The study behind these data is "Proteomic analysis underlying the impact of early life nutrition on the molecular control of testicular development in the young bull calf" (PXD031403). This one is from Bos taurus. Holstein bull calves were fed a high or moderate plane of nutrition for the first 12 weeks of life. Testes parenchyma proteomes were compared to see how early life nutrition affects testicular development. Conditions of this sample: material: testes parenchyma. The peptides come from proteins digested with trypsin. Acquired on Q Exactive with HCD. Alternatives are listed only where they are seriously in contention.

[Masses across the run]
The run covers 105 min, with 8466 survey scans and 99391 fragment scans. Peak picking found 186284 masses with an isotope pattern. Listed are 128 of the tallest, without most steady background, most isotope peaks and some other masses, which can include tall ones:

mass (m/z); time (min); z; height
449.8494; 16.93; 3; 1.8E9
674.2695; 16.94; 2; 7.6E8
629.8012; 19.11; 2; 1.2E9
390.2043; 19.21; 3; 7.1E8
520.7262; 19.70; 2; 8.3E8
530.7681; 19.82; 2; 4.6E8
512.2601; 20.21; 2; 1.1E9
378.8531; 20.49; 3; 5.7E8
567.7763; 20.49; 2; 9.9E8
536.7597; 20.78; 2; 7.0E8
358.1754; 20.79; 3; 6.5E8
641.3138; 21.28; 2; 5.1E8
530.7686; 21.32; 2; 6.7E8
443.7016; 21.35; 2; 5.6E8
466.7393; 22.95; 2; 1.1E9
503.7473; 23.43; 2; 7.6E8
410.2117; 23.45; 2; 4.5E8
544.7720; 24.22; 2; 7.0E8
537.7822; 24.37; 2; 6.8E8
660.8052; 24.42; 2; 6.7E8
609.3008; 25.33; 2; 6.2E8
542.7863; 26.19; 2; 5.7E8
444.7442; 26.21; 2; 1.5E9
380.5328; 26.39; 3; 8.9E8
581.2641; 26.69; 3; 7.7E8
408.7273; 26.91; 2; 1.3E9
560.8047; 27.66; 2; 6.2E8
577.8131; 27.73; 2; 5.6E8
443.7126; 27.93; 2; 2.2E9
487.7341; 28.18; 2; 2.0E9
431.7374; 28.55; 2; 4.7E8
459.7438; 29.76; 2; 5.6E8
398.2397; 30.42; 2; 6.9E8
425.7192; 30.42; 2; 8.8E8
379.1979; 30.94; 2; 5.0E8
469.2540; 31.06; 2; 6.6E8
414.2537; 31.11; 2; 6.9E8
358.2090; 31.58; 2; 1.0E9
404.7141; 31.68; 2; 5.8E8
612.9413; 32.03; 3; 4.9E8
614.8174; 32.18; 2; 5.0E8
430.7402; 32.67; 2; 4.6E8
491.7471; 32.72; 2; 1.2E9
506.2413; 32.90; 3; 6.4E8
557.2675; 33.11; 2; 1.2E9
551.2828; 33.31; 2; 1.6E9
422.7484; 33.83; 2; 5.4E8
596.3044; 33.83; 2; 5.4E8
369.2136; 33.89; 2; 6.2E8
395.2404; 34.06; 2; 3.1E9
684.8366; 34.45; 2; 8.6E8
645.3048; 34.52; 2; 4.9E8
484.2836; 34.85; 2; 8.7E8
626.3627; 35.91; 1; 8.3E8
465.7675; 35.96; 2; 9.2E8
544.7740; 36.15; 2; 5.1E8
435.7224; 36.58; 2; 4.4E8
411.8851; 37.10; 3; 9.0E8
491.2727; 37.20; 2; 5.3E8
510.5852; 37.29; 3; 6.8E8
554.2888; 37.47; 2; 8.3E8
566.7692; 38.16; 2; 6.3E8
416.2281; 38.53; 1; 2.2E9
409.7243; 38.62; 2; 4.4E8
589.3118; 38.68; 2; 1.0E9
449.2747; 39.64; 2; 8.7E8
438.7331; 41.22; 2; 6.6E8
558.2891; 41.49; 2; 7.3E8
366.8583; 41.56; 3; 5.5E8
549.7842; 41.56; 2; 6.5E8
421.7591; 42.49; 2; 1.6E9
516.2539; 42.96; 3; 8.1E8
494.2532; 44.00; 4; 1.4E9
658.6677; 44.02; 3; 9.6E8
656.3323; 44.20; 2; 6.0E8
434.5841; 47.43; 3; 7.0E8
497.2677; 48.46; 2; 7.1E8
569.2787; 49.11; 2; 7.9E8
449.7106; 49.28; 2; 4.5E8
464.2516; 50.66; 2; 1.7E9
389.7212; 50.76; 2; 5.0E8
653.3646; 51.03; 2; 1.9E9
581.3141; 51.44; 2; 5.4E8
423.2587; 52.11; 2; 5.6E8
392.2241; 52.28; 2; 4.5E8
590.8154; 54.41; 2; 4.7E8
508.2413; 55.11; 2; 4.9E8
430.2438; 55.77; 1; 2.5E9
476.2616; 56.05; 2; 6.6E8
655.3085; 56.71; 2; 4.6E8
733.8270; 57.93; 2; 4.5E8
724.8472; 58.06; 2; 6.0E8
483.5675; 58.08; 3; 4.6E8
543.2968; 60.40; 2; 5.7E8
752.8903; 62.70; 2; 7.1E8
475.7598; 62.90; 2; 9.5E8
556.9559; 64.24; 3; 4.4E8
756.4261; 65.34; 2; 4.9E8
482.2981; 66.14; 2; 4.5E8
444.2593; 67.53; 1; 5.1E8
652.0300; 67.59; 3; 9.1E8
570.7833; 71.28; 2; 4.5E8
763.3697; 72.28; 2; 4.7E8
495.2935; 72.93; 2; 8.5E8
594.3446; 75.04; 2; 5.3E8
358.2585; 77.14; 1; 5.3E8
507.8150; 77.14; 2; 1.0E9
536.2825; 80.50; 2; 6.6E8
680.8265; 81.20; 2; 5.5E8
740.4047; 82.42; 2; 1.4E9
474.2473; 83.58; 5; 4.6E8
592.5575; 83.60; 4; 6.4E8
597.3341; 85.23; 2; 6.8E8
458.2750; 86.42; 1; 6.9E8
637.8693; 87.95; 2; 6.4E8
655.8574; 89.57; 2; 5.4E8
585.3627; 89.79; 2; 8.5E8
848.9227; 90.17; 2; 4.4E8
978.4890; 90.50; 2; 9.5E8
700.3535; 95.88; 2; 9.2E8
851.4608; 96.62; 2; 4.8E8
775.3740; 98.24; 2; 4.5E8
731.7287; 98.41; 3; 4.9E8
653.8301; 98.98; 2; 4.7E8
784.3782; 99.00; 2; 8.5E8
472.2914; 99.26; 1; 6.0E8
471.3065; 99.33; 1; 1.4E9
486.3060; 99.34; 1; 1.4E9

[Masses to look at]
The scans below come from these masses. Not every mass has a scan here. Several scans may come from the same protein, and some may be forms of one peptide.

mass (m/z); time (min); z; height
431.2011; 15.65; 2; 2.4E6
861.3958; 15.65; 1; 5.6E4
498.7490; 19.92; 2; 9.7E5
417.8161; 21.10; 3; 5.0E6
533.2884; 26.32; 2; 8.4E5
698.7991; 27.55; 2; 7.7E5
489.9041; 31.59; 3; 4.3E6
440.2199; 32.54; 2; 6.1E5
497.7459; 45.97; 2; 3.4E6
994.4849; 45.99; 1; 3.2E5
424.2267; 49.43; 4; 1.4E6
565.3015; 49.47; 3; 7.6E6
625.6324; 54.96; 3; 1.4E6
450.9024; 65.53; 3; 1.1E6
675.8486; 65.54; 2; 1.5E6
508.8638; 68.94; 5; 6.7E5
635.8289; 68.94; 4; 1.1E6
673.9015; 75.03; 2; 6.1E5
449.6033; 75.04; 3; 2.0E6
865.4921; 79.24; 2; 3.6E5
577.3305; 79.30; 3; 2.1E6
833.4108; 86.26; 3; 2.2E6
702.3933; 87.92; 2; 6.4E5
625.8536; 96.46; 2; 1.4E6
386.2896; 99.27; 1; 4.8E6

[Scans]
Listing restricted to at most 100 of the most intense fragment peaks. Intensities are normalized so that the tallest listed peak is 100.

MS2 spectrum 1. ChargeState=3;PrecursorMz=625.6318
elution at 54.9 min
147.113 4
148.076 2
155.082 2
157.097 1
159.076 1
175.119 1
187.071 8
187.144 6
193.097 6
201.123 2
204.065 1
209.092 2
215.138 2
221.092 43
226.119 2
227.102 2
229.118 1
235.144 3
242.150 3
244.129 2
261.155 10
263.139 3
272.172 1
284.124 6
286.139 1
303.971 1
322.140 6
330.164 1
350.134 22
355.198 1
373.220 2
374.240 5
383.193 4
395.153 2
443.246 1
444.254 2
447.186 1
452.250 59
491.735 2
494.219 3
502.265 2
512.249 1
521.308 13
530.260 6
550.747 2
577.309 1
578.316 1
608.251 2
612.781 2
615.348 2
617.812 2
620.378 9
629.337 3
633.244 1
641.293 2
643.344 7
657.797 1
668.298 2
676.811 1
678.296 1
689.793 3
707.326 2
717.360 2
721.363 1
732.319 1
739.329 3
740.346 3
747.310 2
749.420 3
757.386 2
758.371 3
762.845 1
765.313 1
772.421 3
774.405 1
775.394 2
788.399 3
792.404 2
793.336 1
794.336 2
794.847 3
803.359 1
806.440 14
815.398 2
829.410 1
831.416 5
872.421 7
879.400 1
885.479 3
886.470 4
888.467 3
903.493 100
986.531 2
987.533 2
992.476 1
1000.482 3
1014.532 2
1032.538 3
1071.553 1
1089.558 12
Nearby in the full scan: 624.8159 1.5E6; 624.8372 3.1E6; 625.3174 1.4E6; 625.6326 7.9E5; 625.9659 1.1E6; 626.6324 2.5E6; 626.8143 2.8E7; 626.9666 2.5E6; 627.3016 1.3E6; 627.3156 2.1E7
Top candidate: GVIQVYDLGHDGQGM(ox)NR, 0.90
From: Nuclear pore complex protein Nup155 (NUP155, A0A3Q1M9F3)
Identified fragments: 175.12 -> y1 +R; 678.30 -> y6; 793.34 -> y7 +D; 550.75 -> y10^2+ +LGH; 608.25 -> y11^2+ +D; 689.79 -> y12^2+ +Y; 739.33 -> y13^2+ +V; 803.36 -> y14^2+ +Q; 157.10 -> b2 +GV; 775.39 -> b7; 888.47 -> b8 +L; 657.80 -> y12-64^2+; 707.33 -> y13-64^2+; 794.85 -> y14-17^2+; 643.34 -> b6-17; 757.39 -> b7-18; 758.37 -> b7-17

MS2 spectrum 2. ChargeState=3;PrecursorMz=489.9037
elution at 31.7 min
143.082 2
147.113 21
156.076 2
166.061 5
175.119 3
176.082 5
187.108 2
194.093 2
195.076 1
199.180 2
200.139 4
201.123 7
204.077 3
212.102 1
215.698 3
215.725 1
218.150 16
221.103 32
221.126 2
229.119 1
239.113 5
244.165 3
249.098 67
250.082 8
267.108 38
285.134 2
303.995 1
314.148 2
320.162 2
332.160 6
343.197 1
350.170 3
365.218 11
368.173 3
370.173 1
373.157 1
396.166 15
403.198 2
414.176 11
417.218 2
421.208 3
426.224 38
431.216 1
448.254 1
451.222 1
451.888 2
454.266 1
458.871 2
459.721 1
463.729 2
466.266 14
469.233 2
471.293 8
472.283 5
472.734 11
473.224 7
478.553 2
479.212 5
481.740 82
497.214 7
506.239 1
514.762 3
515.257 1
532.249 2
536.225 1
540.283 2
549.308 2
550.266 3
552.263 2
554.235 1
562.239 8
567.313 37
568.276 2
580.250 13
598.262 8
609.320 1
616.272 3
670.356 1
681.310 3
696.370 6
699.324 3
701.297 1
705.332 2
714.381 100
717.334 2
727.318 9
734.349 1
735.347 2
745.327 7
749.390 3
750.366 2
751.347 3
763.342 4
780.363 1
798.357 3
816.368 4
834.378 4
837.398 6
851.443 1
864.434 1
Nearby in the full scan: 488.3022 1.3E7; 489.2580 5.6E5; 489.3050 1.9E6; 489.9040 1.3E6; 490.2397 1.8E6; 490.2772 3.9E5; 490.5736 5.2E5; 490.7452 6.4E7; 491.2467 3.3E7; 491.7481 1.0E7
Top candidate: NPNNPNAHSDFLK, 0.90
From: DnaJ homolog subfamily C member 10 (DNAJC10, F1N151)
Identified fragments: 147.11 -> y1 +K; 609.32 -> y5; 514.76 -> y9^2+; 451.89 -> y12^3+ +PNN; 212.10 -> b2 +NP; 506.24 -> y9-17^2+; 194.09 -> b2-18; 195.08 -> b2-17; 734.35 -> p^2+
Probably co-isolated: EHFTTFAK (2+, m/z 490.75): 218.15 -> y2; 267.11 -> b2; 365.22 -> y3; 414.18 -> b3; 466.27 -> y4; 567.31 -> y5; 616.27 -> b5; 714.38 -> y6; 763.34 -> b6; 834.38 -> b7; 851.44 -> y7

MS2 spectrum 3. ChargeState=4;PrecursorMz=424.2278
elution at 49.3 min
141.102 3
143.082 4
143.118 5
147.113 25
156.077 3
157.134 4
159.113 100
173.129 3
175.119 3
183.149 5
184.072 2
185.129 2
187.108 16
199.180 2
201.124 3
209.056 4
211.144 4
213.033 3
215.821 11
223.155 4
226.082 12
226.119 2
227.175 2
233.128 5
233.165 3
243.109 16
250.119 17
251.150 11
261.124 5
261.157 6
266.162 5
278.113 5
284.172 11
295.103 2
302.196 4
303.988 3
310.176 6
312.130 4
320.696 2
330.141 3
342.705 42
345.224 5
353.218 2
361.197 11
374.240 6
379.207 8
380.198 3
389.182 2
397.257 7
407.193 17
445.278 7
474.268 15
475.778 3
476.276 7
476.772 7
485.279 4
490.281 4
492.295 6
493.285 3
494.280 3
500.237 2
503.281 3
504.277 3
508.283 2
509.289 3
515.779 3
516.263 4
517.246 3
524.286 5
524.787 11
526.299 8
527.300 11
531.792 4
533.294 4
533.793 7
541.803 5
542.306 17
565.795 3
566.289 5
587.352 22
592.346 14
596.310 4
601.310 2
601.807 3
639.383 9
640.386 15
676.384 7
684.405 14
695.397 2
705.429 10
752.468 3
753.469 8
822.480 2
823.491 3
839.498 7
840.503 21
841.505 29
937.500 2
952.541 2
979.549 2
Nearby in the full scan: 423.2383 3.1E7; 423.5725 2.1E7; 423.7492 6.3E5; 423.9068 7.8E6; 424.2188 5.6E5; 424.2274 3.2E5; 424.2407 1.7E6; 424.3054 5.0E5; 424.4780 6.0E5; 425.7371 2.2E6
Top candidate: HLELAIRNDEELNK, 0.90
From: Histone H2A.J (H2AJ, Q3ZBX9) (or a close relative)
Identified fragments: 147.11 -> y1 +K; 261.16 -> y2 +N; 374.24 -> y3 +L; 503.28 -> y4 +E; 565.80 -> y9^2+; 601.31 -> y10^2+ +A; 251.15 -> b2 +HL; 380.20 -> b3 +E; 493.29 -> b4 +L; 474.27 -> b8^2+; 531.79 -> b9^2+ +D; 596.31 -> b10^2+ +E; 485.28 -> y4-18; 500.24 -> y8-18^2+; 223.16 -> a2; 601.81 -> y10^2+ iso1
Probably co-isolated: SVNQSLLELHK (3+, m/z 423.24): 187.11 -> b2; 284.17 -> y2; 397.26 -> y3; 526.30 -> y4; 639.38 -> y5; 752.47 -> y6; 839.50 -> y7

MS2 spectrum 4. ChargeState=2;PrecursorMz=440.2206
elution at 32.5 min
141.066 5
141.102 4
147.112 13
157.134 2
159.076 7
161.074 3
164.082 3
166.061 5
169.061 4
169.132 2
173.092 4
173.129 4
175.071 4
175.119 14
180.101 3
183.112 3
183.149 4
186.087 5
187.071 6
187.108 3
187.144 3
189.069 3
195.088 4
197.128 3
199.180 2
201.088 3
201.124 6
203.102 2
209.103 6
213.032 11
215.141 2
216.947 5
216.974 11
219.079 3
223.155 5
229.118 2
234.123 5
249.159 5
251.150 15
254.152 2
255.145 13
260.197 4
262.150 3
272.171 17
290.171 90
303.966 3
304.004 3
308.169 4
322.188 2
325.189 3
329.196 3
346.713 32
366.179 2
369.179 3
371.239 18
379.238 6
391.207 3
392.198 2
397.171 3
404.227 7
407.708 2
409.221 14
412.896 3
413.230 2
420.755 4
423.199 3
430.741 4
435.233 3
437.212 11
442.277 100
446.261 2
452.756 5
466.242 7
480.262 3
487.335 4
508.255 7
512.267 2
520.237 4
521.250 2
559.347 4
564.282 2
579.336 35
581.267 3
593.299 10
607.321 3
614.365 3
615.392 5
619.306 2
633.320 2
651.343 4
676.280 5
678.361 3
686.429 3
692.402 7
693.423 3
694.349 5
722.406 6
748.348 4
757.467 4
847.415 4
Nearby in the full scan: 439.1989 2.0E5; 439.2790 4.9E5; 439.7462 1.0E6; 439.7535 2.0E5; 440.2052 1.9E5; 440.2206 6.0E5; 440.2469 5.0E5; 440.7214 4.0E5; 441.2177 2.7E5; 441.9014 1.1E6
Top candidate: ANLDGSFR, 0.90
From: Low-density lipoprotein receptor-related protein (LRP5, F1N1K8)
Identified fragments: 175.12 -> y1 +R; 322.19 -> y2 +F; 409.22 -> y3 +S; 466.24 -> y4 +G; 581.27 -> y5 +D; 694.35 -> y6 +L; 186.09 -> b2 +AN; 391.21 -> y3-18; 392.20 -> y3-17; 169.06 -> b2-17; 397.17 -> b4-17

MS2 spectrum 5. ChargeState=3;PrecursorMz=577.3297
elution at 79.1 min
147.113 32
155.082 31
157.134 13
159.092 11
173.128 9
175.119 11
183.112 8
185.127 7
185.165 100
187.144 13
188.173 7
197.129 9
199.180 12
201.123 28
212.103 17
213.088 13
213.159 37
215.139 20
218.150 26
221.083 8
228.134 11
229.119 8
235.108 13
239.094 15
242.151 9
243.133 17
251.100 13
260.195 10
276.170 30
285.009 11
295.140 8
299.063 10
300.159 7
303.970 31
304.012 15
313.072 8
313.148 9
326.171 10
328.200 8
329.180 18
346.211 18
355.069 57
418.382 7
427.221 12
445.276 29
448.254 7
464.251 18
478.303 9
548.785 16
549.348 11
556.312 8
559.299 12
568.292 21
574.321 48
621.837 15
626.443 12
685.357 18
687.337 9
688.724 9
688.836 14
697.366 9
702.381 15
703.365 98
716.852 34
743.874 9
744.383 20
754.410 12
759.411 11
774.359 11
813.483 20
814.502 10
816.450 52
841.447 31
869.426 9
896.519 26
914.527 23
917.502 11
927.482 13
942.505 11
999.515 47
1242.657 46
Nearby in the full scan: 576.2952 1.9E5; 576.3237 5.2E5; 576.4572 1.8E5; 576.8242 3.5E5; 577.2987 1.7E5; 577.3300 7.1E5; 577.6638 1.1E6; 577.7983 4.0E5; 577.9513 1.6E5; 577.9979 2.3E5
Top candidate: LVFKPDLTLEEVQAK, 0.99
From: Beta-1,4-galactosyltransferase (B4GALT4, F6RH18)
Identified fragments: 147.11 -> y1 +K; 218.15 -> y2 +A; 346.21 -> y3 +Q; 445.28 -> y4 +V; 574.32 -> y5 +E; 703.37 -> y6 +E; 816.45 -> y7 +L; 917.50 -> y8 +T; 1242.66 -> y11 +PDL; 621.84 -> y11^2+; 759.41 -> y13^2+ +FK; 213.16 -> b2 +LV; 813.48 -> b7; 914.53 -> b8 +T; 201.12 -> y2-17; 328.20 -> y3-18; 329.18 -> y3-17; 556.31 -> y5-18; 685.36 -> y6-18; 896.52 -> b8-18; 185.17 -> a2; 187.14 -> int(LT-28); 197.13 -> int(LT-18); 213.09 -> int(PD); 215.14 -> int(LT); 228.13 -> int(VQ); 229.12 -> int(DL); 243.13 -> int(LE); 276.17 -> int(FK); 326.17 -> int(PDL); 427.22 -> int(PDLT)

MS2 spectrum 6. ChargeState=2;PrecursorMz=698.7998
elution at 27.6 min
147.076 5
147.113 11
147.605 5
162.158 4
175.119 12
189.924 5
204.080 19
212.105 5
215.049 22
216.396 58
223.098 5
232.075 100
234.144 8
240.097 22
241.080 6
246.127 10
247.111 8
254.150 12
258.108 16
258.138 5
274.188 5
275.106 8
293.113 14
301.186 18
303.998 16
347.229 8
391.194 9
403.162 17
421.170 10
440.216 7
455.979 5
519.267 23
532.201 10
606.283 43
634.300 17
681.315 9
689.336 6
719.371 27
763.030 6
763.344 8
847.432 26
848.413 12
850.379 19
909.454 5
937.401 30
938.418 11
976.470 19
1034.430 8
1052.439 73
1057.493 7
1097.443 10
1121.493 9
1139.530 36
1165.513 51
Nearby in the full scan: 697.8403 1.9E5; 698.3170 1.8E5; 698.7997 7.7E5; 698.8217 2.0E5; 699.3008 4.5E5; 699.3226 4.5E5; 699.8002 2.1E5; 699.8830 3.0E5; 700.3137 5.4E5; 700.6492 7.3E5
Top candidate: AC(cam)IDSSEDGDLSK, 0.99
From: Tripeptidyl-peptidase 2 (TPP2, A5PK39)
Identified fragments: 147.11 -> y1 +K; 234.14 -> y2 +S; 347.23 -> y3 +L; 519.27 -> y5 +GD; 634.30 -> y6 +D; 763.34 -> y7 +E; 850.38 -> y8 +S; 937.40 -> y9 +S; 1052.44 -> y10 +D; 1165.51 -> y11 +I; 232.08 -> b2 +AC(cam); 1034.43 -> y10-18; 204.08 -> a2

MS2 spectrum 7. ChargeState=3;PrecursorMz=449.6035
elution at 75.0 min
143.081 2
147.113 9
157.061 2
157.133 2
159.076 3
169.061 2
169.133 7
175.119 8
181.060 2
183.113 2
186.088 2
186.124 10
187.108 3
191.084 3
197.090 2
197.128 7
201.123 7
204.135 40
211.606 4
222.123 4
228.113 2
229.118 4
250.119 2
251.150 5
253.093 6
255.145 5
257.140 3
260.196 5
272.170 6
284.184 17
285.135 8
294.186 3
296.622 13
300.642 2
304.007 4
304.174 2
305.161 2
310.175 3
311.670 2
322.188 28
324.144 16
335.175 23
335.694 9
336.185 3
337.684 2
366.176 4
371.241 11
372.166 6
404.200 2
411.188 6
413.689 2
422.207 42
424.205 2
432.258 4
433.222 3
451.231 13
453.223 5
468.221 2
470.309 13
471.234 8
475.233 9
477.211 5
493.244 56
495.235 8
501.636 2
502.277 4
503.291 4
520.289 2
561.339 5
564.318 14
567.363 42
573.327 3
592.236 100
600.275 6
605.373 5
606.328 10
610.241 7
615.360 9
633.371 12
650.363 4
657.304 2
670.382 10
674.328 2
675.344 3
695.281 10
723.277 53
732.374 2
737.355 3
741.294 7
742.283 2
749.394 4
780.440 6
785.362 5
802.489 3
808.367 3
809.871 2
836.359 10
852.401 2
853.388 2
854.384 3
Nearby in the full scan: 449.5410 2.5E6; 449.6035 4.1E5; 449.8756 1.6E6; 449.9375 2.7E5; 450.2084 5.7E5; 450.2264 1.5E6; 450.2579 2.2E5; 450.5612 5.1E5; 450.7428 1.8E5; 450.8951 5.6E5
Top candidate: ALHPTIFPVVPR, 0.99
From: Long-chain-fatty-acid--CoA ligase (ACSL6, A0A3Q1NEA4)
Identified fragments: 175.12 -> y1 +R; 272.17 -> y2 +P; 371.24 -> y3 +V; 186.12 -> y3^2+; 470.31 -> y4 +V; 567.36 -> y5 +P; 284.18 -> y5^2+; 322.19 -> b3 +ALH; 520.29 -> b5 +PT; 633.37 -> b6 +I; 780.44 -> b7 +F; 255.15 -> y2-17; 573.33 -> y10-17^2+; 304.17 -> b3-18; 502.28 -> b5-18; 615.36 -> b6-18; 157.13 -> a2; 605.37 -> a6
Probably co-isolated: HFSVEGQLEFR (3+, m/z 450.23): 285.14 -> b2; 372.17 -> b3; 451.23 -> y3; 471.23 -> b4; 564.32 -> y4; 600.28 -> b5; 657.30 -> b6; 749.39 -> y6; 785.36 -> b7

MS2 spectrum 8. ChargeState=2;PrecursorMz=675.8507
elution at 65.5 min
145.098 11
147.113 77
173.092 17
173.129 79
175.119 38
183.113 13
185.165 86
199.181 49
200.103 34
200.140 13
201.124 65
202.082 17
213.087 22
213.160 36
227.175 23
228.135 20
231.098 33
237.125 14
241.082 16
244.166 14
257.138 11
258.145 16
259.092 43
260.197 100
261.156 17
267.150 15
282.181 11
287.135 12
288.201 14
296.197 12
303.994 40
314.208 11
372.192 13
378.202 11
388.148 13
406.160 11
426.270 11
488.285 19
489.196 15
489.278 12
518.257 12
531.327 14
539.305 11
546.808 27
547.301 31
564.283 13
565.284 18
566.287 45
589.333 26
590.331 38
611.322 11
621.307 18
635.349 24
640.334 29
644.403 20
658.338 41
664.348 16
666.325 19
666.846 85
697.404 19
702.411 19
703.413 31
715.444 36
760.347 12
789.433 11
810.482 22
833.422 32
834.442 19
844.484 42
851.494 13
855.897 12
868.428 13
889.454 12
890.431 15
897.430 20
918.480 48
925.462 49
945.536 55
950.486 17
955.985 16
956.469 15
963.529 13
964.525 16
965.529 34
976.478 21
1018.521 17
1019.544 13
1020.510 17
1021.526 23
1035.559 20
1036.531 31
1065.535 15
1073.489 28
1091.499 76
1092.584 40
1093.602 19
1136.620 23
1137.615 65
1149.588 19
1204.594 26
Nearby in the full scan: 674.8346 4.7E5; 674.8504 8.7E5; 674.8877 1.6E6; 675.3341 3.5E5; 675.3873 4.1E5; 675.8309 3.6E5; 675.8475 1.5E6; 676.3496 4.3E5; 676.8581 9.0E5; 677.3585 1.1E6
Top candidate: EEFTEALRDLK, 0.99
From: Tripeptidyl-peptidase 2 (TPP2, A5PK39)
Identified fragments: 147.11 -> y1 +K; 260.20 -> y2 +L; 531.33 -> y4 +RD; 644.40 -> y5 +L; 715.44 -> y6 +A; 844.48 -> y7 +E; 945.54 -> y8 +T; 1092.58 -> y9 +F; 546.81 -> y9^2+; 611.32 -> y10^2+ +E; 259.09 -> b2 +EE; 406.16 -> b3 +F; 976.48 -> b8; 1091.50 -> b9 +D; 1204.59 -> b10 +L; 241.08 -> b2-18; 388.15 -> b3-18; 489.20 -> b4-18; 1073.49 -> b9-18; 231.10 -> a2; 666.85 -> p-18^2+

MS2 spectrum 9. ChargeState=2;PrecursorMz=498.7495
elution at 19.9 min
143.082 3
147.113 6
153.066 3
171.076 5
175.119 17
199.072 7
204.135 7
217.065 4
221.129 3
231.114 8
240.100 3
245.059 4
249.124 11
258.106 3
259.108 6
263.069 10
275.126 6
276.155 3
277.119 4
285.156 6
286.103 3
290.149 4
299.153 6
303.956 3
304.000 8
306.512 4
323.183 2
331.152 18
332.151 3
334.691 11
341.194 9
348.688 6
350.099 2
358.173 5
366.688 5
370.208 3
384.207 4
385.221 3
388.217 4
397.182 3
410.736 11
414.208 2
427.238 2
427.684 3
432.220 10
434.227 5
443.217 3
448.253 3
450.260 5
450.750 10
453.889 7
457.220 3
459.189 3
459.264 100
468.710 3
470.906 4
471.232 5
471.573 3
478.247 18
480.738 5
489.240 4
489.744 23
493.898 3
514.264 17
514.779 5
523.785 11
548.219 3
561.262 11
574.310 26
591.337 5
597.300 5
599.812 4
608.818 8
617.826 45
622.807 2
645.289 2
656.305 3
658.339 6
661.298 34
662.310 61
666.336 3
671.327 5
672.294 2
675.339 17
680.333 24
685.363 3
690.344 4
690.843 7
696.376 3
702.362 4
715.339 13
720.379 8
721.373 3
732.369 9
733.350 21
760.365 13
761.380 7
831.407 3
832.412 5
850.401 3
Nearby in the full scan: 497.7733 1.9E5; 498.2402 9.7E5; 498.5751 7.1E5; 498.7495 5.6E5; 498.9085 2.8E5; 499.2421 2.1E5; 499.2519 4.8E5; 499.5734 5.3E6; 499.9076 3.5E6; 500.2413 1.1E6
Top candidate: EFEIHHGK, 0.99
From: DnaJ homolog subfamily C member 10 (DNAJC10, F1N151)
Identified fragments: 147.11 -> y1 +K; 204.14 -> y2 +G; 341.19 -> y3 +H; 591.34 -> y5 +IH; 720.38 -> y6 +E; 434.23 -> y7^2+ +F; 277.12 -> b2 +EF; 656.31 -> b5 +EIH; 397.18 -> b6^2+ +H; 323.18 -> y3-18; 231.11 -> y4-17^2+; 574.31 -> y5-17; 259.11 -> b2-18; 249.12 -> a2; 489.74 -> p-18^2+

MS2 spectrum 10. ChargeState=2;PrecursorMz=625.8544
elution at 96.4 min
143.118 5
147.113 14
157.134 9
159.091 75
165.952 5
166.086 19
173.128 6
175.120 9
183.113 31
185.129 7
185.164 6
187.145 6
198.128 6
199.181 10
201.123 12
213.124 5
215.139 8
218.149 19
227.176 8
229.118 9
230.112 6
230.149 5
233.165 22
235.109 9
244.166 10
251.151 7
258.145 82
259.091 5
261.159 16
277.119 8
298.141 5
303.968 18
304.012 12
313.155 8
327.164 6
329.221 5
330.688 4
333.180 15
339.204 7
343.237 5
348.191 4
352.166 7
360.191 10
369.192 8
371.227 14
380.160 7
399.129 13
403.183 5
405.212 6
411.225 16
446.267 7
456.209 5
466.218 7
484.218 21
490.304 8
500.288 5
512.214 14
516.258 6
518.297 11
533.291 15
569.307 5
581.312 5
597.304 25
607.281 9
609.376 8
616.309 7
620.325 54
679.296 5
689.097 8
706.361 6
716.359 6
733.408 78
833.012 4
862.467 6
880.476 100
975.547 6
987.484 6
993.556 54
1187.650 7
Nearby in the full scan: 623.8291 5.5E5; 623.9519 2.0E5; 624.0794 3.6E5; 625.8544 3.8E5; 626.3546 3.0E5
Top candidate: SGILFLSSLDAK, 0.99
From: DnaJ homolog subfamily C member 10 (DNAJC10, F1N151)
Identified fragments: 147.11 -> y1 +K; 218.15 -> y2 +A; 333.18 -> y3 +D; 533.29 -> y5 +SL; 620.33 -> y6 +S; 733.41 -> y7 +L; 880.48 -> y8 +F; 993.56 -> y9 +L; 258.15 -> b3 +SGI; 371.23 -> b4 +L; 518.30 -> b5 +F; 201.12 -> y2-17; 862.47 -> y8-18; 975.55 -> y9-18; 500.29 -> b5-18; 230.15 -> a3; 490.30 -> a5; 199.18 -> int(IL-28); 227.18 -> int(IL); 229.12 -> int(LD); 233.17 -> int(LF-28); 261.16 -> int(LF); 348.19 -> int(FLS); 403.18 -> int(SSLD)

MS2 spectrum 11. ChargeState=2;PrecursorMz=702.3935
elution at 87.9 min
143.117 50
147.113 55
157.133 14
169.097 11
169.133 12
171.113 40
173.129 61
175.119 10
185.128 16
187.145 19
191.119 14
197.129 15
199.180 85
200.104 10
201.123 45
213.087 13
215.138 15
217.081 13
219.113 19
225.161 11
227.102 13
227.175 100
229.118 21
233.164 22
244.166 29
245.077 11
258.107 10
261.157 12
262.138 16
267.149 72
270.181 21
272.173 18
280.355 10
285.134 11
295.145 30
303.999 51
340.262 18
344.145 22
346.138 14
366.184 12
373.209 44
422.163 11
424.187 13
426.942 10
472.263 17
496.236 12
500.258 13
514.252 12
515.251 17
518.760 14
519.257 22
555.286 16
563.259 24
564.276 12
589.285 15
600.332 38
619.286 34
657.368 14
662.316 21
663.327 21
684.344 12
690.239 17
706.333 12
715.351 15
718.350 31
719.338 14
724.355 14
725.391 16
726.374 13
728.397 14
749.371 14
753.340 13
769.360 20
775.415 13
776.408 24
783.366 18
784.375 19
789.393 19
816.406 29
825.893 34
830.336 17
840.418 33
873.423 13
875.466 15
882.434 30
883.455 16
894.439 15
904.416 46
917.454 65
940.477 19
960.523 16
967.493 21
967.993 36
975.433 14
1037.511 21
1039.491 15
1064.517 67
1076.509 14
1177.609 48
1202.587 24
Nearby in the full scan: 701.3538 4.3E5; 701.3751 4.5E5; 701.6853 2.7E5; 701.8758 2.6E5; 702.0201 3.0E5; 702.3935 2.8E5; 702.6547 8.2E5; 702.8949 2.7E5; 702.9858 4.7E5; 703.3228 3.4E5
Top candidate: ILLFTTDGPEGLK, 0.99
From: Galactosidase beta 1 like (GLB1L, E1BCP9)
Identified fragments: 147.11 -> y1 +K; 600.33 -> y6; 715.35 -> y7 +D; 816.41 -> y8 +T; 917.45 -> y9 +T; 1064.52 -> y10 +F; 1177.61 -> y11 +L; 227.18 -> b2 +IL; 340.26 -> b3 +L; 199.18 -> a2

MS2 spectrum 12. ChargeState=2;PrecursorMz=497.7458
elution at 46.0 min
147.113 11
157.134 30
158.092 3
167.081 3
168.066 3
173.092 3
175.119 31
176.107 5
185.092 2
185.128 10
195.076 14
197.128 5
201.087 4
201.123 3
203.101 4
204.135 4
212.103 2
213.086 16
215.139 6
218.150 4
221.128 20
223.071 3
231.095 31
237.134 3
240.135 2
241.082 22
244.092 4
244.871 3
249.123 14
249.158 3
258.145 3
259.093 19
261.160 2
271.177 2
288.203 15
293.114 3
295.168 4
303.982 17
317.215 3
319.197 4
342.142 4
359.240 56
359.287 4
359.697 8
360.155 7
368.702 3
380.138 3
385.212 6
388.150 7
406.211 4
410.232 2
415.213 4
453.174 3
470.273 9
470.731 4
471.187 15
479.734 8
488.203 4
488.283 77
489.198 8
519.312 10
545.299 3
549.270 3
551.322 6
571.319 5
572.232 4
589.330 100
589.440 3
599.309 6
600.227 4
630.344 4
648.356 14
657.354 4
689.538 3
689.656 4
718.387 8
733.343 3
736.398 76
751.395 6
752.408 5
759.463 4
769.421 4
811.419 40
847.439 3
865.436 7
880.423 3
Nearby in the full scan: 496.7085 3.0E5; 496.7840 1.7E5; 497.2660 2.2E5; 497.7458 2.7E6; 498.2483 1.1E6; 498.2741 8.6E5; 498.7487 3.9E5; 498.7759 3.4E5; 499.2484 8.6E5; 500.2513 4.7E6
Against scan 8, this peptide measures about 356.21 Da lighter. Shared peaks include that scan's b2. Moved by the same mass, divided by the ion's charge: scan 8's y4 to 175.12 (y1 here), y6 to 359.24 (y3 here), y7 to 488.28 (y4 here), y8 to 589.33 (y5 here), y9^2+ to 368.70 (y6^2+ here).
Top candidate: EEFTEALR, 0.99
From: Tripeptidyl-peptidase 2 (TPP2, A5PK39)
Identified fragments: 175.12 -> y1 +R; 288.20 -> y2 +L; 359.24 -> y3 +A; 488.28 -> y4 +E; 589.33 -> y5 +T; 295.17 -> y5^2+; 736.40 -> y6 +F; 368.70 -> y6^2+; 865.44 -> y7 +E; 259.09 -> b2 +EE; 158.09 -> y1-17; 271.18 -> y2-17; 470.27 -> y4-18; 571.32 -> y5-18; 718.39 -> y6-18; 359.70 -> y6-18^2+; 241.08 -> b2-18; 388.15 -> b3-18; 489.20 -> b4-18; 231.10 -> a2; 173.09 -> int(EA-28); 201.09 -> int(EA); 221.13 -> int(FT-28); 249.12 -> int(FT)
Probably co-isolated: ALYESLTAK (2+, m/z 498.27): 147.11 -> y1; 185.13 -> b2; 218.15 -> y2; 319.20 -> y3; 519.31 -> y5; 648.36 -> y6; 811.42 -> y7

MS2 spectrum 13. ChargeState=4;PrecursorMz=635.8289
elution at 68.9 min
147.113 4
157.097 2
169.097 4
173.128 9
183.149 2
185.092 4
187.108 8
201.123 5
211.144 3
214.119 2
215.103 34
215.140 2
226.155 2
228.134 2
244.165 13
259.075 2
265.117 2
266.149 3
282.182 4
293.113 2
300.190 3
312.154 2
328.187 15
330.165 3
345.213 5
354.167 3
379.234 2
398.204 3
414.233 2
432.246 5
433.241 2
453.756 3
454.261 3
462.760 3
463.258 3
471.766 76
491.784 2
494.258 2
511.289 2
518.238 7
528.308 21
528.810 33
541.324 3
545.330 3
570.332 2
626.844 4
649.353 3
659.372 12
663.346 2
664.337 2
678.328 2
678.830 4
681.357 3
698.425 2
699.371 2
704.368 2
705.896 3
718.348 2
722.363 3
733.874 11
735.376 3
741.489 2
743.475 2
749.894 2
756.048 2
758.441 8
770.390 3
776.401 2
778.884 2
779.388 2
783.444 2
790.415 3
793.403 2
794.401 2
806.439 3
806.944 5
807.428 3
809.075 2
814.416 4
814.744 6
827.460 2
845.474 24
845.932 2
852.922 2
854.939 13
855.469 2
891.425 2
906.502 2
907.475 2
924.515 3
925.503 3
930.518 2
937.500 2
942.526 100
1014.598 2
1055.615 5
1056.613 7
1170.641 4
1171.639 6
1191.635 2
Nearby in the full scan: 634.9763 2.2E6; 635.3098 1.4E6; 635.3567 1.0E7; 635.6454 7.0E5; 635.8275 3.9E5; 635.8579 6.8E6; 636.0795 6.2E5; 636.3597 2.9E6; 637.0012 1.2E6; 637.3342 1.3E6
Top candidate: VNESTHYDLALTDVHFKPGQIR, 0.90
From: Tripeptidyl-peptidase 2 (TPP2, A5PK39)
Identified fragments: 570.33 -> y5; 698.43 -> y6 +K; 491.78 -> y8^2+ +HF; 328.19 -> y8^3+; 541.32 -> y9^2+ +V; 649.35 -> y11^2+ +TD; 433.24 -> y11^3+; 705.90 -> y12^2+ +L; 855.47 -> y15^2+ +DLA; 704.37 -> y18^3+ +THY; 776.40 -> y20^3+ +ES; 814.42 -> y21^3+ +N; 214.12 -> b2 +VN; 814.74 -> y21^3+ iso1
Probably co-isolated: VDLPSVNLSTPK (2+, m/z 635.36): 147.11 -> y1; 215.10 -> b2; 244.17 -> y2; 345.21 -> y3; 432.25 -> y4; 545.33 -> y5; 659.37 -> y6; 758.44 -> y7; 845.47 -> y8; 925.50 -> b9; 942.53 -> y9; 1055.62 -> y10; 1170.64 -> y11

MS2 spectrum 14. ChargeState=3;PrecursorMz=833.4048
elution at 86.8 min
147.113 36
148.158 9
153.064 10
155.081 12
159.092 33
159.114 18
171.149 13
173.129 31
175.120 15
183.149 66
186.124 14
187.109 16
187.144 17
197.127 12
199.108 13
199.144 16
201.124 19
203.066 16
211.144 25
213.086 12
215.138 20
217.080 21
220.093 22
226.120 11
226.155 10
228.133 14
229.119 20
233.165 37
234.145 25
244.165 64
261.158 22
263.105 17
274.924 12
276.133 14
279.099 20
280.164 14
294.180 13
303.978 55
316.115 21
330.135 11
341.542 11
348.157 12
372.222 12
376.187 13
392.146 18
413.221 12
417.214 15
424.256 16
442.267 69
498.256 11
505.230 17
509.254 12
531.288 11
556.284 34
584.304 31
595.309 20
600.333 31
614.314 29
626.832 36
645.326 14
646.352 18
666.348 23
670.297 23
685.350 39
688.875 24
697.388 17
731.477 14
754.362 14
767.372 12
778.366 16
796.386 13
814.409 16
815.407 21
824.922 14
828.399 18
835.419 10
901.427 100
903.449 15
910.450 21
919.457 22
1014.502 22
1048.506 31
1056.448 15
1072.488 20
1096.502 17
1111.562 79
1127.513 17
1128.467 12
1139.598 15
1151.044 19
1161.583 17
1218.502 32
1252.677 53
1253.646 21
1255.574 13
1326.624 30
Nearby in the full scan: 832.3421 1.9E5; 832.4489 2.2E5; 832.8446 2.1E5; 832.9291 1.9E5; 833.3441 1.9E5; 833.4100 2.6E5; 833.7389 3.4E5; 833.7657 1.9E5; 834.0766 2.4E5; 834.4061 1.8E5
Top candidate: FLPITTSYDYDAPISEAGDPTPK, 0.90
From: Galactosidase beta 1 like (GLB1L, E1BCP9)
Identified fragments: 147.11 -> y1 +K; 244.17 -> y2 +P; 442.27 -> y4 +PT; 614.31 -> y6 +GD; 685.35 -> y7 +A; 901.43 -> y9 +SE; 1014.50 -> y10 +I; 1111.56 -> y11 +P; 556.28 -> y11^2+; 261.16 -> b2 +FL; 226.16 -> y2-18; 424.26 -> y4-18; 796.39 -> y8-18; 233.17 -> a2; 498.26 -> int(PISEA)

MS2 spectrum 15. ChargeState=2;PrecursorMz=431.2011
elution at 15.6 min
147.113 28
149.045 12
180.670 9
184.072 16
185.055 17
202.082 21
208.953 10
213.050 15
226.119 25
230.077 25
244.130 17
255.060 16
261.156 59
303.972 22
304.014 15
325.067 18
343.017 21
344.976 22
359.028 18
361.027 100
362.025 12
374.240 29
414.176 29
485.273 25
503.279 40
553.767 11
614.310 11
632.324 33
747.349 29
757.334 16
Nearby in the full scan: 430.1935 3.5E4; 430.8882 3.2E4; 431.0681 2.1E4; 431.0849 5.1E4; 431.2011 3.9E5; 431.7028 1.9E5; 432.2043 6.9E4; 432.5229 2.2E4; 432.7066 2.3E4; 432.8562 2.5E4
Compared with scan 3, this peptide measures about 832.49 Da lighter. Shared peaks include scan 3's y1, y2, y3 and y4.
Top candidate: NDEELNK, 0.99
From: Histone H2A.J (H2AJ, Q3ZBX9) (or a close relative)
Identified fragments: 147.11 -> y1 +K; 261.16 -> y2 +N; 374.24 -> y3 +L; 503.28 -> y4 +E; 632.32 -> y5 +E; 747.35 -> y6 +D; 230.08 -> b2 +ND; 244.13 -> y2-17; 485.27 -> y4-18; 614.31 -> y5-18; 213.05 -> b2-17; 202.08 -> a2

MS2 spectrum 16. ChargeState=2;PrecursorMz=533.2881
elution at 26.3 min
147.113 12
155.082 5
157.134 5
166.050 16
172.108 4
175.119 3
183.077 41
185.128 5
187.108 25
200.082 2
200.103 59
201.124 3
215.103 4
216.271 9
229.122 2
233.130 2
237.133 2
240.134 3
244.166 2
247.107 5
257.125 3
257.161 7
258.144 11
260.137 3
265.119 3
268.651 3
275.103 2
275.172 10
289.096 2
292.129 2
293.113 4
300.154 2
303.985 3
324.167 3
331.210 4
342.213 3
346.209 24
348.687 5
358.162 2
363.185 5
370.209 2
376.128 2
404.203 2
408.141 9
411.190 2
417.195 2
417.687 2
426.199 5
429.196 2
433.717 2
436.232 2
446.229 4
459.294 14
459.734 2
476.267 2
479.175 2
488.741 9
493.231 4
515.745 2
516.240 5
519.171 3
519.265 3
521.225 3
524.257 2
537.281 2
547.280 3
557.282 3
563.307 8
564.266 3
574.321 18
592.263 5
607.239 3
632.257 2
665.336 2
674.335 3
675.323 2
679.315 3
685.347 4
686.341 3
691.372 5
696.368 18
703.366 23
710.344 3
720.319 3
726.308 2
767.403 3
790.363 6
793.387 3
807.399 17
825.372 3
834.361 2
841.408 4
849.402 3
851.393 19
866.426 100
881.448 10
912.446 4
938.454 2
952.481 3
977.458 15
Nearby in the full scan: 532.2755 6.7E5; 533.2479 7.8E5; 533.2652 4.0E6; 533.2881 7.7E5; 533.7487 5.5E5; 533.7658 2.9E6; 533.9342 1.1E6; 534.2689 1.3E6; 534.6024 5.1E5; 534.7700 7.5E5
Top candidate: LAGGAPETPPR, 0.90
From: Undifferentiated embryonic cell transcription factor 1 (UTF1, F1MEP4)
Identified fragments: 175.12 -> y1 +R; 696.37 -> y6; 348.69 -> y6^2+; 767.40 -> y7 +A; 881.45 -> y9 +GG; 952.48 -> y10 +A; 185.13 -> b2 +LA; 370.21 -> b5 +GGA; 807.40 -> y8-17; 404.20 -> y8-17^2+; 157.13 -> a2; 342.21 -> a5

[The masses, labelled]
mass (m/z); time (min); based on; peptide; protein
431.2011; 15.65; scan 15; NDEELNK; H2AJ (or a close relative)
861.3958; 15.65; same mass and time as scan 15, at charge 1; NDEELNK; H2AJ (or a close relative)
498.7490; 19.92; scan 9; EFEIHHGK; DNAJC10
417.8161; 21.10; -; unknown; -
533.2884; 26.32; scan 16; LAGGAPETPPR; UTF1
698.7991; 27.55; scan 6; AC(cam)IDSSEDGDLSK; TPP2
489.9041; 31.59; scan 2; NPNNPNAHSDFLK; DNAJC10
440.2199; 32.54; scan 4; ANLDGSFR; LRP5
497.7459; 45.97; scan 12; EEFTEALR; TPP2
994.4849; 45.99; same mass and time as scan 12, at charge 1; EEFTEALR; TPP2
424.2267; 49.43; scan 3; HLELAIRNDEELNK; H2AJ (or a close relative)
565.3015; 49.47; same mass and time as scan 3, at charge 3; HLELAIRNDEELNK; H2AJ (or a close relative)
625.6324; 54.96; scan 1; GVIQVYDLGHDGQGM(ox)NR; NUP155
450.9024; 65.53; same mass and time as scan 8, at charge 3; EEFTEALRDLK; TPP2
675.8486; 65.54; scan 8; EEFTEALRDLK; TPP2
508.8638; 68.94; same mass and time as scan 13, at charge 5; VNESTHYDLALTDVHFKPGQIR; TPP2
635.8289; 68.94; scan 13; VNESTHYDLALTDVHFKPGQIR; TPP2
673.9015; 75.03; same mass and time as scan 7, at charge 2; ALHPTIFPVVPR; ACSL6
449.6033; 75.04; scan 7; ALHPTIFPVVPR; ACSL6
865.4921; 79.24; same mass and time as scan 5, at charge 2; LVFKPDLTLEEVQAK; B4GALT4
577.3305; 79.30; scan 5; LVFKPDLTLEEVQAK; B4GALT4
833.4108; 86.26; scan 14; FLPITTSYDYDAPISEAGDPTPK; GLB1L
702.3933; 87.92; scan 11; ILLFTTDGPEGLK; GLB1L
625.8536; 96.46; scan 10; SGILFLSSLDAK; DNAJC10
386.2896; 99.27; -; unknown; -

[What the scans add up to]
- Scans 2, 9 and 10: 3 peptides of DnaJ homolog subfamily C member 10 (DNAJC10, F1N151). These scans cover residues 67-79, 326-337 and 430-437 of its 793 residues.
- Scans 3 and 15: 2 peptides of Histone H2A.J (H2AJ, Q3ZBX9). These scans cover residues 83-96 of its 129 residues. Each could also come from a close relative.
- Scans 6, 8, 12 and 13: 4 peptides of Tripeptidyl-peptidase 2 (TPP2, A5PK39). These scans cover residues 208-220, 639-660 and 1019-1029 of its 1249 residues.
- Scans 11 and 14: 2 peptides of Galactosidase beta 1 like (GLB1L, E1BCP9). These scans cover residues 212-224 and 321-343 of its 647 residues.